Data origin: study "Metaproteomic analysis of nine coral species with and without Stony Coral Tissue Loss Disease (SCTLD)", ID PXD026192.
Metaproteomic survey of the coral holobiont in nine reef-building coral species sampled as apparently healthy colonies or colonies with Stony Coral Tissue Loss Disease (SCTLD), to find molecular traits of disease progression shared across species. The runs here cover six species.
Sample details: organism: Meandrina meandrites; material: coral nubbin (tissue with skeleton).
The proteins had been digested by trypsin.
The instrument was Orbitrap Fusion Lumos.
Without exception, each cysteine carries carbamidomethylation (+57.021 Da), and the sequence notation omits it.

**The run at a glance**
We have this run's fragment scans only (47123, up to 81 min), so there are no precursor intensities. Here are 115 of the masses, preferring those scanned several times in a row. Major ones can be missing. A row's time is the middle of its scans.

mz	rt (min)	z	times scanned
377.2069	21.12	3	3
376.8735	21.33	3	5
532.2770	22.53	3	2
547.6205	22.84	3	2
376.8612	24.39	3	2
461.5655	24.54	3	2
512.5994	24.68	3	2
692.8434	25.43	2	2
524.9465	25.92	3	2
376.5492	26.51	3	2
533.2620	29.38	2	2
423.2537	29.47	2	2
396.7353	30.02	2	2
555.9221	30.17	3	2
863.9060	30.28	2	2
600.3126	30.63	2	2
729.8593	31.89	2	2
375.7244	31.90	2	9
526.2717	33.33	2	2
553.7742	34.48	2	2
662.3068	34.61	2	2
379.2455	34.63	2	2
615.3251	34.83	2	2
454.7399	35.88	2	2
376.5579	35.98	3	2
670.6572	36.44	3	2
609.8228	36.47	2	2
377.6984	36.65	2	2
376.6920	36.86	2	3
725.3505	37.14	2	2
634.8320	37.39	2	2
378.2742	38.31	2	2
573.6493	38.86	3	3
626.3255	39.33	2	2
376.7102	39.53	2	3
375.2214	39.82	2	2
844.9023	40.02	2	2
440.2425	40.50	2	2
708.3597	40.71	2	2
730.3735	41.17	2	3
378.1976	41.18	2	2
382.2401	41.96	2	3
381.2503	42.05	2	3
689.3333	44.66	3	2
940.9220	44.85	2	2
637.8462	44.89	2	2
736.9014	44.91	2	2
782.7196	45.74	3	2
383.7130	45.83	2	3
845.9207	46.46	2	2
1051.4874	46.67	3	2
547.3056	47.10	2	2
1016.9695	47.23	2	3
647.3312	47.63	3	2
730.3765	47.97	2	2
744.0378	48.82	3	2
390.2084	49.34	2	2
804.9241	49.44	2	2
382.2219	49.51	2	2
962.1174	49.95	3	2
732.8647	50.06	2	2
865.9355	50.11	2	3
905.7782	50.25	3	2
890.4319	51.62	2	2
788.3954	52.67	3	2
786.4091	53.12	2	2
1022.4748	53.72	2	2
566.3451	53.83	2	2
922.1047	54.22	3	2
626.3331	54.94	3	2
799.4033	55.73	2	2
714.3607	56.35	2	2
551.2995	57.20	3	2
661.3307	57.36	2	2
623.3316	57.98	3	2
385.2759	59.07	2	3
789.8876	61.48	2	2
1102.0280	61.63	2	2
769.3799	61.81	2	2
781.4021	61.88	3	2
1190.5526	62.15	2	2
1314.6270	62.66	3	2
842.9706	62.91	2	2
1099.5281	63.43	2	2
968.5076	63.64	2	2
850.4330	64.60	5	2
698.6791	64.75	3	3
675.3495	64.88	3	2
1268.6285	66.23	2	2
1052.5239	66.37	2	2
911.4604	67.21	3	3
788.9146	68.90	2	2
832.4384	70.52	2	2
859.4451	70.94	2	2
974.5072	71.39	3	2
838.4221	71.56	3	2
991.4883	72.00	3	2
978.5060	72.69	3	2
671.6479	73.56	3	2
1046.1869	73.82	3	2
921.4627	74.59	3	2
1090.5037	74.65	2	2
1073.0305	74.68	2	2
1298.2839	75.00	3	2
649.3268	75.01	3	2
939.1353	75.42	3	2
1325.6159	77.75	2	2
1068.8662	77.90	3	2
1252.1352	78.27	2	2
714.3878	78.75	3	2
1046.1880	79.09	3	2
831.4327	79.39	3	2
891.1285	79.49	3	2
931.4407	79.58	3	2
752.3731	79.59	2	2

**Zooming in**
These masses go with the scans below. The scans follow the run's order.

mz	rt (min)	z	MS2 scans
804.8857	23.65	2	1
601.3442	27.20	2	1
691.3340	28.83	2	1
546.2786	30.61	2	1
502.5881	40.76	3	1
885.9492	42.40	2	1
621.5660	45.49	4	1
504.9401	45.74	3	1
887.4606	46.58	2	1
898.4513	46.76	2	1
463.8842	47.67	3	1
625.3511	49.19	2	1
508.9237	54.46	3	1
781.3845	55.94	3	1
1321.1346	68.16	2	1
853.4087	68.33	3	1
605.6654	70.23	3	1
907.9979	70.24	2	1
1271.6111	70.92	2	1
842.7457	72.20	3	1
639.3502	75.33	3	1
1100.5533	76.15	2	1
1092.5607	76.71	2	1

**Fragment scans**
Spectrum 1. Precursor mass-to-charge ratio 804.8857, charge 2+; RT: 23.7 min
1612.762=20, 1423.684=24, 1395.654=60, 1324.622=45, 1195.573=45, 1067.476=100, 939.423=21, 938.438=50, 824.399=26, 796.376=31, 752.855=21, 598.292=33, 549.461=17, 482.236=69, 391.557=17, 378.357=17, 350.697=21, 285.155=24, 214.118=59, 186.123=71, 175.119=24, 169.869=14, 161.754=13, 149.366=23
Interpretation: no peptide assigned

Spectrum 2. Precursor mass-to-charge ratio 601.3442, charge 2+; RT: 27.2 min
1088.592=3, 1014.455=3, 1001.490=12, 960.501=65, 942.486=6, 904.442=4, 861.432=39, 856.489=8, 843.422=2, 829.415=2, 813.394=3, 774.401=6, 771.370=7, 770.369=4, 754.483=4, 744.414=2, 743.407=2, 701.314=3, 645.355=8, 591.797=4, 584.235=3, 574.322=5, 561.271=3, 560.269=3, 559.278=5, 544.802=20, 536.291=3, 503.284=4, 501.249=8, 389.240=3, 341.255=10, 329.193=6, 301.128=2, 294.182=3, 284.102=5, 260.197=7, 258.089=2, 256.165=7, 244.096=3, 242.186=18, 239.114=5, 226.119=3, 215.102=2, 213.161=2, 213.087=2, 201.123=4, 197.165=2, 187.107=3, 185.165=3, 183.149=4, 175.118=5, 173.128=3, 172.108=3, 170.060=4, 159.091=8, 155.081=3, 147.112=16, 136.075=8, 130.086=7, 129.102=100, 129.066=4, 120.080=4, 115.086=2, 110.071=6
Interpretation: IKVSEAANELK [firm, 99%]
Fragment assignments:
mz,ion
129.102,y1-H2O
130.086,y1-NH3
147.112,y1
187.107,internal VS
242.186,b2
260.197,y2
341.255,b3
389.240,y3
503.284,y4
536.291,y10-NH3^2
544.802,y10^2
574.322,y5
645.355,y6
774.401,y7
843.422,y8-H2O
861.432,y8
942.486,b9
960.501,y9
1088.592,y10

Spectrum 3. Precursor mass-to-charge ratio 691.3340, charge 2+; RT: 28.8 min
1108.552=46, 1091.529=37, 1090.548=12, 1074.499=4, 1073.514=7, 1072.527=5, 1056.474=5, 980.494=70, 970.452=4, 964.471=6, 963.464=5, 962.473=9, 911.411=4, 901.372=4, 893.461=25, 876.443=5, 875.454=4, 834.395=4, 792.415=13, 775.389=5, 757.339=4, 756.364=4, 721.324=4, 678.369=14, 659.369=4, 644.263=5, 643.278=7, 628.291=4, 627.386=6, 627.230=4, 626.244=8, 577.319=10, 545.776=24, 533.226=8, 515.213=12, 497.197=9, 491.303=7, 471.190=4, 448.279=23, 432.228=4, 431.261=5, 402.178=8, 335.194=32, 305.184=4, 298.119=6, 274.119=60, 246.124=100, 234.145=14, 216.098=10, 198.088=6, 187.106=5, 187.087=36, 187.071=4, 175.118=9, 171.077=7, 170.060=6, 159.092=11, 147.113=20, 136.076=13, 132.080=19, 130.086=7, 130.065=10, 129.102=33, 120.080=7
Interpretation: SWQSTNTEITSK [firm, 99%]
Fragment assignments:
mz,ion
129.102,y1-H2O
130.086,y1-NH3
147.113,y1
159.092,Imm-W
198.088,internal QS-H2O
216.098,internal QS
234.145,y2
246.124,a2
274.119,b2
335.194,y3
402.178,b3
448.279,y4
545.776,y10-H2O^2
577.319,y5
678.369,y6
775.389,y7-NH3
792.415,y7
875.454,y8-H2O
876.443,y8-NH3
893.461,y8
962.473,y9-H2O
963.464,y9-NH3
964.471,y9-NH3+i
980.494,y9
1090.548,y10-H2O
1091.529,y10-NH3
1108.552,y10

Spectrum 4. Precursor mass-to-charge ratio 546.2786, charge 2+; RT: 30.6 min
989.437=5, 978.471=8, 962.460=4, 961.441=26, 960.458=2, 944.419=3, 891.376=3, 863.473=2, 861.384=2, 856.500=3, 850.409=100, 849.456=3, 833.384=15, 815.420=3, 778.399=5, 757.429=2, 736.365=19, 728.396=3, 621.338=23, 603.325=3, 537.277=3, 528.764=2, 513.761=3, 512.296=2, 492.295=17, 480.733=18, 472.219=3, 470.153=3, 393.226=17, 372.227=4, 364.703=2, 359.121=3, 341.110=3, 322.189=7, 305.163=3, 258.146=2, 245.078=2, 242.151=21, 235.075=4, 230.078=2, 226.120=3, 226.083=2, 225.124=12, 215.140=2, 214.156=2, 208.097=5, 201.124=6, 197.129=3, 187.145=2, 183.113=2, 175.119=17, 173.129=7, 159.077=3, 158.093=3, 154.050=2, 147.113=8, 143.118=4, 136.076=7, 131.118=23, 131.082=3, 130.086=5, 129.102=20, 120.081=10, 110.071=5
Interpretation: LQNDEVAFR [firm, 99%]
Fragment assignments:
mz,ion
120.081,Imm-F
158.093,y1-NH3
175.119,y1
214.156,a2
225.124,b2-NH3
230.078,internal ND
242.151,b2
245.078,internal DE
305.163,y2-NH3
322.189,y2
341.110,internal NDE-H2O
359.121,internal NDE
393.226,y3
480.733,y8-H2O^2
492.295,y4
537.277,precursor-H2O^2
603.325,y5-H2O
621.338,y5
736.365,y6
833.384,y7-NH3
850.409,y7
960.458,y8-H2O
961.441,y8-NH3
978.471,y8

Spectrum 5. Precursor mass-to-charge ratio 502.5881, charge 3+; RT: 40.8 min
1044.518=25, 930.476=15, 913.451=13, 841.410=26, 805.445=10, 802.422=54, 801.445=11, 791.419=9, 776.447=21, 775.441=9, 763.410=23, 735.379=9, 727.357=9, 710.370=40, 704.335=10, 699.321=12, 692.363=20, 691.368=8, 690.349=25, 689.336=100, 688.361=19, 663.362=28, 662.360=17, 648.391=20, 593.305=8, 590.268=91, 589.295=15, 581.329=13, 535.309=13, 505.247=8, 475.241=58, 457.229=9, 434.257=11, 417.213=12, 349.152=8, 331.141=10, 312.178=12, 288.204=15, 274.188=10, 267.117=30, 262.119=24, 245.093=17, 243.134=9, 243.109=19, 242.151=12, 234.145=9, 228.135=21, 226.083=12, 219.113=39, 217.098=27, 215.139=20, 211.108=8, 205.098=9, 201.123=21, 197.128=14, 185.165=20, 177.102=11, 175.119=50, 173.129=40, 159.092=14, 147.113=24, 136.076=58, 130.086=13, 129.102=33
Interpretation: FNSLNQLVDYHR [firm, 99%]
Fragment assignments:
mz,ion
136.076,Imm-Y
173.129,internal SL-CO
175.119,y1
201.123,internal SL
228.135,internal LN
242.151,internal QL
243.109,internal NQ
245.093,b2-NH3
262.119,b2
312.178,y2
331.141,b3-H2O
349.152,b3
457.229,y7-NH3^2
475.241,y3
590.268,y4
689.336,y5
704.335,b6
802.422,y6
913.451,y7-NH3
930.476,y7
1044.518,y8

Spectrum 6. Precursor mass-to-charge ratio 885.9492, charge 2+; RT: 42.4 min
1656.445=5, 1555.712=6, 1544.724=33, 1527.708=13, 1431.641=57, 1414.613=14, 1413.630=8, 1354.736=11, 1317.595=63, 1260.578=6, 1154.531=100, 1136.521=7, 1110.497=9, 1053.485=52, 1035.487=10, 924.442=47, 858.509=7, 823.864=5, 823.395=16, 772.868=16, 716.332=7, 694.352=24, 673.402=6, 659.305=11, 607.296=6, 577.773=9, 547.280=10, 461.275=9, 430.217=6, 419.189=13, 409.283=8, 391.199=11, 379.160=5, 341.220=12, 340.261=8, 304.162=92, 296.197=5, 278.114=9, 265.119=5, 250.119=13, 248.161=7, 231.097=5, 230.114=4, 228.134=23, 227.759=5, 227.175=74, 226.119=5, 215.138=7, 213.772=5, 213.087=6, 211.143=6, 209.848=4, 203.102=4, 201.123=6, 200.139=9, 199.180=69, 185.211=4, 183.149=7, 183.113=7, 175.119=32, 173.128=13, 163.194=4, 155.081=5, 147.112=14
Interpretation: no confident match

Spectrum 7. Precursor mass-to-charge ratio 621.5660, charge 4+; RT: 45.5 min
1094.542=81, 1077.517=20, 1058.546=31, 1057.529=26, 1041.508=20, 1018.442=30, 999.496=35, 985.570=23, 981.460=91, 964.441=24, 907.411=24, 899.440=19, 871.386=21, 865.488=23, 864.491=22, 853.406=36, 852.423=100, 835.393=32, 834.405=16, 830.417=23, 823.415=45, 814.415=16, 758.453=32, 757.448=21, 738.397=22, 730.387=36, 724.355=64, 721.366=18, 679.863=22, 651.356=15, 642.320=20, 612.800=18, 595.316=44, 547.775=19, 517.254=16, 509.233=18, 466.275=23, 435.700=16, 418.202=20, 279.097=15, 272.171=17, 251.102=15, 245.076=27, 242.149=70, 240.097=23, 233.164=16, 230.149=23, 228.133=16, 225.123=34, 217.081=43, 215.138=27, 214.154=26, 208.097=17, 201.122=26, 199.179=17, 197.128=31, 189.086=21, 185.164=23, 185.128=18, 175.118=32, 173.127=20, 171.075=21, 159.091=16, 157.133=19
Interpretation: LQQLFNHTM[Oxidation]FILEQEEYRK [good, 90%]
Fragment assignments:
mz,ion
214.154,a2
225.123,b2-NH3
242.149,b2
418.202,y6-NH3^2
466.275,y3
547.775,y8^2
595.316,y4
724.355,y5
834.405,y6-H2O
835.393,y6-NH3
852.423,y6
964.441,y7-NH3
981.460,y7
1077.517,y8-NH3
1094.542,y8

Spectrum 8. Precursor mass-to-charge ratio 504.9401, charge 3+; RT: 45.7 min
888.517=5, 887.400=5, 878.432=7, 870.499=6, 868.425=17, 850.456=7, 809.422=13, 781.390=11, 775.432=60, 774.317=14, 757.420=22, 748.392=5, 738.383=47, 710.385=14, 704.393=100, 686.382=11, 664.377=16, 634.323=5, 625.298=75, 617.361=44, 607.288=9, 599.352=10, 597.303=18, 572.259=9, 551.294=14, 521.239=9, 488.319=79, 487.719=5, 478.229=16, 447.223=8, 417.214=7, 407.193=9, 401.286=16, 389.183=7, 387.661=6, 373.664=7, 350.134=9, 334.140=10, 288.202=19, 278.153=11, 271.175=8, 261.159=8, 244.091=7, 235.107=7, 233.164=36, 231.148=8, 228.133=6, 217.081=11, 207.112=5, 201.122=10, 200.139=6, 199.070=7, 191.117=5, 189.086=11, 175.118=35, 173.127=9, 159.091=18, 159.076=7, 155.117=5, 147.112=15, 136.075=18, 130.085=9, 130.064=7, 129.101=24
Interpretation: no reliable match

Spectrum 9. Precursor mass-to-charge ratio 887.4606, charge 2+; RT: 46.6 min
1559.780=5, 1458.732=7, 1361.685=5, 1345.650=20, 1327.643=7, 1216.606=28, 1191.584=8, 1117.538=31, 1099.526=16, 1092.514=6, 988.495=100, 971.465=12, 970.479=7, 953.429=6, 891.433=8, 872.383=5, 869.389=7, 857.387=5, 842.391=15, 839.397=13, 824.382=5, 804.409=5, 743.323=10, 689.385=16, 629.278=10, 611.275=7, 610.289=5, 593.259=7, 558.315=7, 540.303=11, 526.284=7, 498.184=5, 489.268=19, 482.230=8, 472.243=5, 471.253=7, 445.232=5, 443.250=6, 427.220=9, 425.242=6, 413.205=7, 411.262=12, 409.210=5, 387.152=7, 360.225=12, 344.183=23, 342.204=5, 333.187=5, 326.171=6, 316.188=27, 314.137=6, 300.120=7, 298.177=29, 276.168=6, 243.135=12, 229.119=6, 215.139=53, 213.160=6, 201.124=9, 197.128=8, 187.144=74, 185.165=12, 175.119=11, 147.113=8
Interpretation: TITLEVEPSDSIENVK [firm, 99%]
Fragment assignments:
mz,ion
147.113,y1
187.144,a2
197.128,b2-H2O
201.124,internal SI
215.139,b2
229.119,internal EV
243.135,internal LE
298.177,b3-H2O
300.120,internal PSD
314.137,internal EPS
316.188,b3
326.171,internal VEP
342.204,internal LEV
344.183,internal TLE
360.225,y3
387.152,internal PSDS
411.262,b4-H2O
413.205,internal VEPS
443.250,internal TLEV
471.253,y4-H2O
472.243,y4-NH3
489.268,y4
540.303,b5-H2O
558.315,b5
629.278,internal PSDSIE
689.385,y6
804.409,y7
970.479,y9-H2O
971.465,y9-NH3
988.495,y9
1099.526,y10-H2O
1117.538,y10
1216.606,y11
1327.643,y12-H2O
1345.650,y12
1458.732,y13
1559.780,y14

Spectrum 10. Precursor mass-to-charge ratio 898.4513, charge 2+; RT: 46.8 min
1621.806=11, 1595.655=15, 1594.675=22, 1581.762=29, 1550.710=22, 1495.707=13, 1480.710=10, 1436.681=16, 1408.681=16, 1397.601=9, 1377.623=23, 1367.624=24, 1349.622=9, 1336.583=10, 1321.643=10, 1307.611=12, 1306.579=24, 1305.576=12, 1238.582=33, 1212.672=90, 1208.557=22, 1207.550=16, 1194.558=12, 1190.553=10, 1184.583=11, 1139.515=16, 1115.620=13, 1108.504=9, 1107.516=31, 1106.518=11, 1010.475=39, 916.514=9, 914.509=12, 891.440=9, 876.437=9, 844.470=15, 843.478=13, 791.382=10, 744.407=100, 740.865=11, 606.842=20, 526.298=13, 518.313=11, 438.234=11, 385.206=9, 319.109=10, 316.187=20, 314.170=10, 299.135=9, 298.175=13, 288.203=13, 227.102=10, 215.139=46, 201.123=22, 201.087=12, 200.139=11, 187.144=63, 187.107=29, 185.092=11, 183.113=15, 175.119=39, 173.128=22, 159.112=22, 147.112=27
Against scan 9, this peptide measures about 21.98 Da heavier. Shared peaks include that scan's b2, b3 and y1. Moved by the same mass: scan 9's y10 to 1139.515, y11 to 1238.582, y12 to 1367.624, y13 to 1480.710, y14 to 1581.762.
Interpretation: TITLEVEPSDSIENVK plus a sodium ion in place of a proton (+21.982 Da), site not determined [good, 90%]
Fragment assignments:
mz,ion
147.112,y1
187.144,a2
215.139,b2
298.175,b3-H2O
316.187,b3
740.865,y13^2
791.382,y14^2
891.440,y8
1107.516,b10
1139.515,y10
1194.558,b11
1238.582,y11
1349.622,y12-H2O
1367.624,y12
1408.681,a13
1436.681,b13
1480.710,y13
1550.710,b14
1581.762,y14

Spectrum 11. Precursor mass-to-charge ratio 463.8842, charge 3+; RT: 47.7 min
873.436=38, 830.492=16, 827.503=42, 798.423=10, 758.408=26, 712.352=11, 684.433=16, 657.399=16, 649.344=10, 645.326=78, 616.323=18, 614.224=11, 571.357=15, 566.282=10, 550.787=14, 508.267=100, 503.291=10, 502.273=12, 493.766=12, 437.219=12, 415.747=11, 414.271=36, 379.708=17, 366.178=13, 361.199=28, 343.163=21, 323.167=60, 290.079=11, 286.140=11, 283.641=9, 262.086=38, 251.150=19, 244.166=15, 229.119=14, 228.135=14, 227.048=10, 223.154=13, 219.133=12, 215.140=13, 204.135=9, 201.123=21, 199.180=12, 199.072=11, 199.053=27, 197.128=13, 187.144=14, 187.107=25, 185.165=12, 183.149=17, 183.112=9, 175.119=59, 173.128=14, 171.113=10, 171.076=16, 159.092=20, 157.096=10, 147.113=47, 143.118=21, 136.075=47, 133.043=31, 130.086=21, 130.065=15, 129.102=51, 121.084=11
Interpretation: CEGGLDLHFWR [firm, 99%]
Fragment assignments:
mz,ion
133.043,a1
143.118,internal GL-CO
159.092,Imm-W
171.113,internal GL
175.119,y1
201.123,internal LD-CO
223.154,internal LH-CO
228.135,internal GGL
229.119,internal LD
251.150,internal LH
262.086,a2
286.140,internal GLD
290.079,b2
323.167,y4^2
343.163,internal GGLD
361.199,y2
366.178,internal DLH
379.708,y5^2
437.219,y6^2
493.766,y7^2
508.267,y3
550.787,y9^2
614.224,b6-H2O
645.326,y4
758.408,y5
873.436,y6

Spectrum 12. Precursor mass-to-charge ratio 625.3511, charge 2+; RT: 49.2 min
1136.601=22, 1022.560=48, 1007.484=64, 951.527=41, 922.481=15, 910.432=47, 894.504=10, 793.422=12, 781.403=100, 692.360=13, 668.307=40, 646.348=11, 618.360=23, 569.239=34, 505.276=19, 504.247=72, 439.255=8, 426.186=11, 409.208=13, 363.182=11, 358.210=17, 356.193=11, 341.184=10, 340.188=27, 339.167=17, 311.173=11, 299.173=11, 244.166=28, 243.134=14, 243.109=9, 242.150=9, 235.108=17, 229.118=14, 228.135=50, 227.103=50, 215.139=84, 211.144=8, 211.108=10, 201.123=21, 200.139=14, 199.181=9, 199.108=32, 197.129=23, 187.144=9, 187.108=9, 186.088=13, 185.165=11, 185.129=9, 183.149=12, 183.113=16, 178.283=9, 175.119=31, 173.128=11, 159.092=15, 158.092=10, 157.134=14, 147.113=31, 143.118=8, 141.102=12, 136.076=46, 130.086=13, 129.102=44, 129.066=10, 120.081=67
Interpretation: INAGLYIFNPK [firm, 99%]
Fragment assignments:
mz,ion
120.081,Imm-F
129.102,y1-H2O
130.086,y1-NH3
136.076,Imm-Y
147.113,y1
200.139,a2
211.108,b2-NH3
228.135,b2
242.150,internal AGL
243.109,internal NAG
244.166,y2
299.173,b3
339.167,b4-NH3
341.184,y3-NH3
356.193,b4
358.210,y3
505.276,y4
618.360,y5
894.504,y7
951.527,y8
1022.560,y9
1136.601,y10

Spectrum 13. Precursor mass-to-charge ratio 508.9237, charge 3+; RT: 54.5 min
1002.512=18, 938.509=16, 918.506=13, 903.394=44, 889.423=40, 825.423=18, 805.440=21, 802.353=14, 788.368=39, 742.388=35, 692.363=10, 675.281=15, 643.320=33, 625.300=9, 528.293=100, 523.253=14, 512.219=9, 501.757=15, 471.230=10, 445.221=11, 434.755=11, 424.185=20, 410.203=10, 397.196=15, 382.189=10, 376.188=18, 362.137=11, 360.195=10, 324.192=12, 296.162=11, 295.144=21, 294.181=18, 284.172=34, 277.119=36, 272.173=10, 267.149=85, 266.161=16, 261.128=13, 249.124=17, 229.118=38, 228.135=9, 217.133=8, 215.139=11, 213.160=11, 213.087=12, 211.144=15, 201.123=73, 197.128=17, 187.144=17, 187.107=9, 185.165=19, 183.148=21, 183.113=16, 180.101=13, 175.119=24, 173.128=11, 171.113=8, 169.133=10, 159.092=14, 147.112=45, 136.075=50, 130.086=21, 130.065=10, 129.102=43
Interpretation: FFEVIM[Oxidation]VDPFHK [firm, 99%]
Fragment assignments:
mz,ion
129.102,y1-H2O
130.086,y1-NH3
147.112,y1
266.161,y2-H2O
267.149,a2
284.172,y2
295.144,b2
360.195,internal VIM[Oxidation]
362.137,internal M[Oxidation]VD
376.188,internal FEV
382.189,internal PFH
424.185,b3
501.757,y8^2
523.253,b4
528.293,y4
643.320,y5
742.388,y6
825.423,y7-CH4SO
889.423,y7
938.509,y8-CH4SO
1002.512,y8

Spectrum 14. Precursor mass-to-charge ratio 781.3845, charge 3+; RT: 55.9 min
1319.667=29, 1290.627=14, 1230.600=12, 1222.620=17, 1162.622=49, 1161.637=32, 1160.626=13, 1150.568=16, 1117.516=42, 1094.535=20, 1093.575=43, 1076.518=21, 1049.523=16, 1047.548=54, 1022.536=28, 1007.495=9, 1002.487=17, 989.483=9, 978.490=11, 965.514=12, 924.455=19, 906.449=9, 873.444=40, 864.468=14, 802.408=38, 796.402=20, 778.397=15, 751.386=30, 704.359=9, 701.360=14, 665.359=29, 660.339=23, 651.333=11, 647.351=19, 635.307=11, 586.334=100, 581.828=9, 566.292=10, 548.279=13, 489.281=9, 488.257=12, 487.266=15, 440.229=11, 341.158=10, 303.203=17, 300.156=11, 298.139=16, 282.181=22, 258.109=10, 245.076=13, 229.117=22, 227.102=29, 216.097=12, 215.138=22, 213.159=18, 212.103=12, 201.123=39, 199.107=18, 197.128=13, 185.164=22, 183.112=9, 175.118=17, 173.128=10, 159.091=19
Interpretation: no peptide assigned

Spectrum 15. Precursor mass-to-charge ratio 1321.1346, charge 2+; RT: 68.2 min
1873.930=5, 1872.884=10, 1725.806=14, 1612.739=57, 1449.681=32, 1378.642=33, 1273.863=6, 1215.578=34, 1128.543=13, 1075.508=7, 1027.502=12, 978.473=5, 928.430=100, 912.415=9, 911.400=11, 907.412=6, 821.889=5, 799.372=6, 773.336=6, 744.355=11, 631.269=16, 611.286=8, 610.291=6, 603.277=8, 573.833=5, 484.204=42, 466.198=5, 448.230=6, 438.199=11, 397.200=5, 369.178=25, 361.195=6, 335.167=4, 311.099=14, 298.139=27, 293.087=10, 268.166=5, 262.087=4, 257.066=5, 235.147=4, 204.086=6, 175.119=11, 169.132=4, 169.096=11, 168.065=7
Interpretation: VSVPAEADFLYAYSTVPGYYSWR [firm, 99%]
Fragment assignments:
mz,ion
169.096,b2-H2O
175.119,y1
268.166,b3-H2O
298.139,internal PAE
361.195,y2
369.178,internal PAEA
448.230,y3
484.204,internal PAEAD
611.286,y4
631.269,internal PAEADF
911.400,y7-NH3
928.430,y7
1027.502,y8
1128.543,y9
1215.578,y10
1378.642,y11
1449.681,y12
1612.739,y13
1725.806,y14
1872.884,y15

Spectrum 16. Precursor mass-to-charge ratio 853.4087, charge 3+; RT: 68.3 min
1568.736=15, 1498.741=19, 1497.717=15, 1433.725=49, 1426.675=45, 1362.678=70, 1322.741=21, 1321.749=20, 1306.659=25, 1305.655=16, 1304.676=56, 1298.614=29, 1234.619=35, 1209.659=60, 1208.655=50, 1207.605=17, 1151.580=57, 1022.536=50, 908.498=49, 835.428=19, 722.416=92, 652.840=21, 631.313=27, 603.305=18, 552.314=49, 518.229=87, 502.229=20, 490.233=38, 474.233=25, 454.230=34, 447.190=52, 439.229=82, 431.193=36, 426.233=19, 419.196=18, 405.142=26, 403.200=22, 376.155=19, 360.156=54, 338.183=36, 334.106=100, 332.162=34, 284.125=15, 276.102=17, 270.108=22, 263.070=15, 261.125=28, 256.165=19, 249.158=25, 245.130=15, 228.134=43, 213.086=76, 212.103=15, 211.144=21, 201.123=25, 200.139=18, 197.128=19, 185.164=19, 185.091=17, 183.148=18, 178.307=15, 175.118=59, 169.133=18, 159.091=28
Interpretation: ADM[Oxidation]IAIPDFAAGAM[Oxidation]ENWGLITYR [firm, 99%]
Fragment assignments:
mz,ion
159.091,Imm-W
175.118,y1
183.148,internal IP-CO
185.091,internal PD-CO
211.144,internal IP
213.086,internal PD
261.125,internal M[Oxidation]I
263.070,internal DM[Oxidation]
270.108,b3-CH4SO
276.102,internal GAM[Oxidation]
332.162,internal M[Oxidation]IA
334.106,b3
338.183,y2
360.156,internal PDF
376.155,internal DM[Oxidation]I
405.142,internal GAM[Oxidation]E
419.196,a4
431.193,internal PDFA
439.229,y3
447.190,b4
454.230,b5-CH4SO
490.233,a5
502.229,internal PDFAA
518.229,b5
552.314,y4
631.313,b6
722.416,y6
908.498,y7
1022.536,y8
1151.580,y9
1234.619,y10-CH4SO
1298.614,y10
1305.655,y11-CH4SO
1306.659,y11-CH4SO+i
1362.678,y12-CH4SO
1426.675,y12
1497.717,y13
1568.736,y14

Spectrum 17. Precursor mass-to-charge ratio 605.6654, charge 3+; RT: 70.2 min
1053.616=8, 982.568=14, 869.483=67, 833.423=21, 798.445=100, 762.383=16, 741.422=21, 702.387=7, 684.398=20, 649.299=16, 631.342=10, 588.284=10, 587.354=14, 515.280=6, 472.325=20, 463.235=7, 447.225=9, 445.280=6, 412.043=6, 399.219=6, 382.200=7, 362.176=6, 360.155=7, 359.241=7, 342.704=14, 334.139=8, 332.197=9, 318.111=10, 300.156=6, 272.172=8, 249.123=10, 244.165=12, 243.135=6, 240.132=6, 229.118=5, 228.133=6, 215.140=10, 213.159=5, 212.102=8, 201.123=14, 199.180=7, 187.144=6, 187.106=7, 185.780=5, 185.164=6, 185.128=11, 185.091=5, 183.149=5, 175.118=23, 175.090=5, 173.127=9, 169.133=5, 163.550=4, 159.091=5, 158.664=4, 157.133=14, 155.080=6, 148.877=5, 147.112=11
Interpretation: MADAFLLAIAGGPDLLAR [firm, 99%]
Fragment assignments:
mz,ion
155.080,internal GP
157.133,internal LA-CO
175.090,a2
175.118,y1
185.128,internal LA
201.123,internal DL-CO
212.102,internal GGP
229.118,internal DL
318.111,b3
332.197,internal AFL
334.139,internal DAF
342.704,y6^2
359.241,y3
445.280,internal AFLL
447.225,internal DAFL
472.325,y4
587.354,y5
649.299,b6
684.398,y6
741.422,y7
762.383,b7
798.445,y8
833.423,b8
869.483,y9
982.568,y10
1053.616,y11

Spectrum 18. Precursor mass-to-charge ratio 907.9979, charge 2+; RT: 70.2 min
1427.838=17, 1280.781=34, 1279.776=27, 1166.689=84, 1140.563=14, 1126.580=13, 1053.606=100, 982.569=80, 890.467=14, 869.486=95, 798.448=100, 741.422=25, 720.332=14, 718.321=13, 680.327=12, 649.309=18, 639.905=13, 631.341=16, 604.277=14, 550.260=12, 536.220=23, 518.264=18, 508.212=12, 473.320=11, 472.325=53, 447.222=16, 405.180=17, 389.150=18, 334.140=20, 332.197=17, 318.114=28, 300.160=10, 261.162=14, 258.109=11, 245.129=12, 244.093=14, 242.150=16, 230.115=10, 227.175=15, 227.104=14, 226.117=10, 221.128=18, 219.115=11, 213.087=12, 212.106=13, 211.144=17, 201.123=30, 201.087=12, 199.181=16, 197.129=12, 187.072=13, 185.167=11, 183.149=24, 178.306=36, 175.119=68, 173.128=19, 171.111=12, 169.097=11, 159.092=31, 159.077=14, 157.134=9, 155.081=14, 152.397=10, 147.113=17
The same neutral mass as scan 17, in a different charge state and at about the same time. Shared peaks include that scan's b6, y1, y4, y7, y8, y9, y10 and y11.
Interpretation: MADAFLLAIAGGPDLLAR [firm, 99%]
Fragment assignments:
mz,ion
155.081,internal GP
159.077,internal AD-CO
175.119,y1
187.072,internal AD
199.181,internal LL-CO
213.087,internal PD
219.115,internal AF
227.175,internal LL
242.150,internal IAG
258.109,internal ADA
261.162,internal FL
318.114,b3
332.197,internal AFL
334.140,internal DAF
389.150,b4
405.180,internal ADAF
447.222,internal DAFL
472.325,y4
536.220,b5
649.309,b6
741.422,y7
798.448,y8
869.486,y9
982.569,y10
1053.606,y11
1166.689,y12
1279.776,y13
1280.781,y13+i

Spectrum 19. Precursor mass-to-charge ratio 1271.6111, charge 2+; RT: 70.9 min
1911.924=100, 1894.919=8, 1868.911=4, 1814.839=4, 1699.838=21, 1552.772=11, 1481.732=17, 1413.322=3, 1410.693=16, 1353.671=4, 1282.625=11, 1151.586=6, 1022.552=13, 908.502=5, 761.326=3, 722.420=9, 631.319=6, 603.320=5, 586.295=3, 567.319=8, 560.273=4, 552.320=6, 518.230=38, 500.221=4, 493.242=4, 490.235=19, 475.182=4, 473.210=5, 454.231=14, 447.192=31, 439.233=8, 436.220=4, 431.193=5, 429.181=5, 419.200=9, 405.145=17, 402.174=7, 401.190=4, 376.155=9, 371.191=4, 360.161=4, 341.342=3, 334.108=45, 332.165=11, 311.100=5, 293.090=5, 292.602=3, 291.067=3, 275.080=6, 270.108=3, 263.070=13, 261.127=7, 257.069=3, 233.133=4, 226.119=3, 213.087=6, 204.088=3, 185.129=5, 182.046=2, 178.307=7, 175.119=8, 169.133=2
Against scan 16, the neutral mass is about 16.00 Da lighter. The peaks in common include that scan's b6, y1, y3, y4, y6, y7, y8 and y9. Moved by the same mass: that scan's y10 to 1282.625, y12 to 1410.693, y13 to 1481.732, y14 to 1552.772.
Interpretation: ADM[Oxidation]IAIPDFAAGAMENWGLITYR [firm, 99%]
Fragment assignments:
mz,ion
175.119,y1
185.129,internal IA
213.087,internal PD
233.133,internal M[Oxidation]I-CO
261.127,internal M[Oxidation]I
263.070,internal DM[Oxidation]
270.108,b3-CH4SO
332.165,internal M[Oxidation]IA
334.108,b3
376.155,internal DM[Oxidation]I
419.200,a4
429.181,b4-H2O
431.193,internal PDFA
439.233,y3
447.192,b4
454.231,b5-CH4SO
490.235,a5
500.221,b5-H2O
518.230,b5
552.320,y4
567.319,b6-CH4SO
603.320,a6
631.319,b6
722.420,y6
908.502,y7
1022.552,y8
1151.586,y9
1282.625,y10
1353.671,y11
1410.693,y12
1481.732,y13
1552.772,y14
1699.838,y15
1814.839,y16
1894.919,y17-NH3
1911.924,y17

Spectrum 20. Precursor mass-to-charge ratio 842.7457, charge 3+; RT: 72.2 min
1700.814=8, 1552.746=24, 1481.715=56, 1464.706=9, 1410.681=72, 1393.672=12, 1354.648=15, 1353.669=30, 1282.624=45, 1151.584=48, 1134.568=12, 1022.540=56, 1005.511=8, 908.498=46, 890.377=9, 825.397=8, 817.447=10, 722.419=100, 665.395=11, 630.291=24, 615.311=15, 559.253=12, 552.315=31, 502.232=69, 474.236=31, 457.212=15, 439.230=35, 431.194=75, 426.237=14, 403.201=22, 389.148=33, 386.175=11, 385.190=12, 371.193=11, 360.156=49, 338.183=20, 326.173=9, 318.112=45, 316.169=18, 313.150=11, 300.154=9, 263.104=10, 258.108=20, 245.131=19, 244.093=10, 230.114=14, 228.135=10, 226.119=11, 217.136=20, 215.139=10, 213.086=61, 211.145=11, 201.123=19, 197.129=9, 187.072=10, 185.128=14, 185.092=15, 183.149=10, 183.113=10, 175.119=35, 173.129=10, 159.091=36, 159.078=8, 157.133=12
Relative to scan 19, the neutral mass is about 15.99 Da lighter. The peaks in common include scan 19's y7, y8, y9, y10, y11, y12, y13 and y14. Shifted by that mass: scan 19's b3 to 318.112, b4 to 431.194, b5 to 502.232.
Interpretation: ADMIAIPDFAAGAMENWGLITYR [firm, 99%]
Fragment assignments:
mz,ion
157.133,internal IA-CO
159.078,a2
159.091,Imm-W
175.119,y1
183.149,internal IP-CO
185.092,internal PD-CO
185.128,internal IA
187.072,b2
197.129,internal IT-H2O
211.145,internal IP
213.086,internal PD
215.139,internal IT
217.136,internal MI-CO
244.093,internal EN
245.131,internal MI
263.104,internal DF
316.169,internal MIA
318.112,b3
326.173,internal IPD
338.183,y2
360.156,internal DMI
389.148,internal GAME
403.201,a4
431.194,b4
439.230,y3
474.236,a5
502.232,b5
552.315,y4
559.253,internal PDFAAG
615.311,b6
665.395,y5
722.419,y6
908.498,y7
1005.511,y8-NH3
1022.540,y8
1151.584,y9
1282.624,y10
1353.669,y11
1410.681,y12
1481.715,y13
1552.746,y14

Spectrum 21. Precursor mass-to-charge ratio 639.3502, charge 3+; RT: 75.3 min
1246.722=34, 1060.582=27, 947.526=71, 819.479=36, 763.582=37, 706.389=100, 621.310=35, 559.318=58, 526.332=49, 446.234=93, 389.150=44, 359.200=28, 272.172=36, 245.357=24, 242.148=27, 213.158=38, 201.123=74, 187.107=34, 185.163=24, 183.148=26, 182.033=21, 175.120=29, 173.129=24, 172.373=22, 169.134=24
Interpretation: DLCPAISVLQLFLSSPR [firm, 99%]
Fragment assignments:
mz,ion
175.120,y1
185.163,internal VL-CO
187.107,internal SV
201.123,a2
213.158,internal VL
242.148,internal LQ
272.172,y2
359.200,y3
389.150,b3
446.234,y4
559.318,y5
706.389,y6
819.479,y7
947.526,y8
1246.722,y11

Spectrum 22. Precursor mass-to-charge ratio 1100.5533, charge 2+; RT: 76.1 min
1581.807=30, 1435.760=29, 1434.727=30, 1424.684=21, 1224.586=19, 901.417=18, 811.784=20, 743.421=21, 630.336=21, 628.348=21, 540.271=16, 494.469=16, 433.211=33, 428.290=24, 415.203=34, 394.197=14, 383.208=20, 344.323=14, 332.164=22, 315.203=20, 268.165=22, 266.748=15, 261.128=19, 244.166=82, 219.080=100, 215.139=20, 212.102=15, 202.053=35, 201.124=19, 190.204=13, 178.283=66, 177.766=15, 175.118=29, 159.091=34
Interpretation: AM[Oxidation]LTWFDYVNTVLSDLAPK [firm, 99%]
Fragment assignments:
mz,ion
159.091,Imm-W
201.124,internal TV
215.139,internal LT
219.080,b2
244.166,y2
261.128,internal M[Oxidation]L
268.165,b3-CH4SO
315.203,y3
332.164,b3
415.203,b4-H2O
428.290,y4
433.211,b4
630.336,y6
743.421,y7
1434.727,y13
1581.807,y14

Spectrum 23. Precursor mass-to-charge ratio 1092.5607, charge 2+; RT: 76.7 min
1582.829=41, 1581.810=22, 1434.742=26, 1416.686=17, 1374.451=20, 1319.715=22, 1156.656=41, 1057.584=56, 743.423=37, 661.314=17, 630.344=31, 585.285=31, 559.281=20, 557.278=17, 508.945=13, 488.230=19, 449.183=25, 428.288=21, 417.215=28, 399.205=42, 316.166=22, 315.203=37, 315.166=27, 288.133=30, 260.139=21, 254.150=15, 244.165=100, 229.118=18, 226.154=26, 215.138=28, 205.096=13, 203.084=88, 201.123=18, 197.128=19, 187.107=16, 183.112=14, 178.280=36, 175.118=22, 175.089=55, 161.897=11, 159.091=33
Compared with scan 22, the neutral mass is about 15.99 Da lighter. Recurring here: scan 22's y2, y3, y4, y6, y7, y13 and y14. Shifted by that mass: scan 22's b4 to 417.215.
Interpretation: AMLTWFDYVNTVLSDLAPK [firm, 99%]
Fragment assignments:
mz,ion
159.091,Imm-W
175.089,a2
183.112,internal TV-H2O
197.128,internal LT-H2O
201.123,internal TV
203.084,b2
215.138,internal LT
226.154,y2-H2O
229.118,internal DL
244.165,y2
260.139,internal TW-CO
288.133,internal TW
315.166,internal VNT
315.203,y3
316.166,b3
399.205,b4-H2O
417.215,b4
428.288,y4
449.183,internal WFD
585.285,b5-H2O
630.344,y6
743.423,y7
1057.584,y10
1156.656,y11
1319.715,y12
1434.742,y13
1581.810,y14

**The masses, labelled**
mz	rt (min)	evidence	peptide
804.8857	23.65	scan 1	not assigned
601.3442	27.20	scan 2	IKVSEAANELK
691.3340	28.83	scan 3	SWQSTNTEITSK
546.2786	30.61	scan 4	LQNDEVAFR
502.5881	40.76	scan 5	FNSLNQLVDYHR
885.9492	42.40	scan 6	not assigned
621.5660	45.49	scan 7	LQQLFNHTM[Oxidation]FILEQEEYRK
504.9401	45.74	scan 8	not assigned
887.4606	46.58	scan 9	TITLEVEPSDSIENVK
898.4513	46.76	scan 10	TITLEVEPSDSIENVK and a sodium ion in place of a proton (+21.982 Da), position not fixed by the fragments
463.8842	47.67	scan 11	CEGGLDLHFWR
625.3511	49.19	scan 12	INAGLYIFNPK
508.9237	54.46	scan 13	FFEVIM[Oxidation]VDPFHK
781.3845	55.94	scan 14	not assigned
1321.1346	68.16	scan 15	VSVPAEADFLYAYSTVPGYYSWR
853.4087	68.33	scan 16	ADM[Oxidation]IAIPDFAAGAM[Oxidation]ENWGLITYR
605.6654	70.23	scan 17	MADAFLLAIAGGPDLLAR
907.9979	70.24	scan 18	MADAFLLAIAGGPDLLAR
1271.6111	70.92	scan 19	ADM[Oxidation]IAIPDFAAGAMENWGLITYR
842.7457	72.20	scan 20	ADMIAIPDFAAGAMENWGLITYR
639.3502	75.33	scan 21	DLCPAISVLQLFLSSPR
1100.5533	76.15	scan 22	AM[Oxidation]LTWFDYVNTVLSDLAPK
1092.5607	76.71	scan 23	AMLTWFDYVNTVLSDLAPK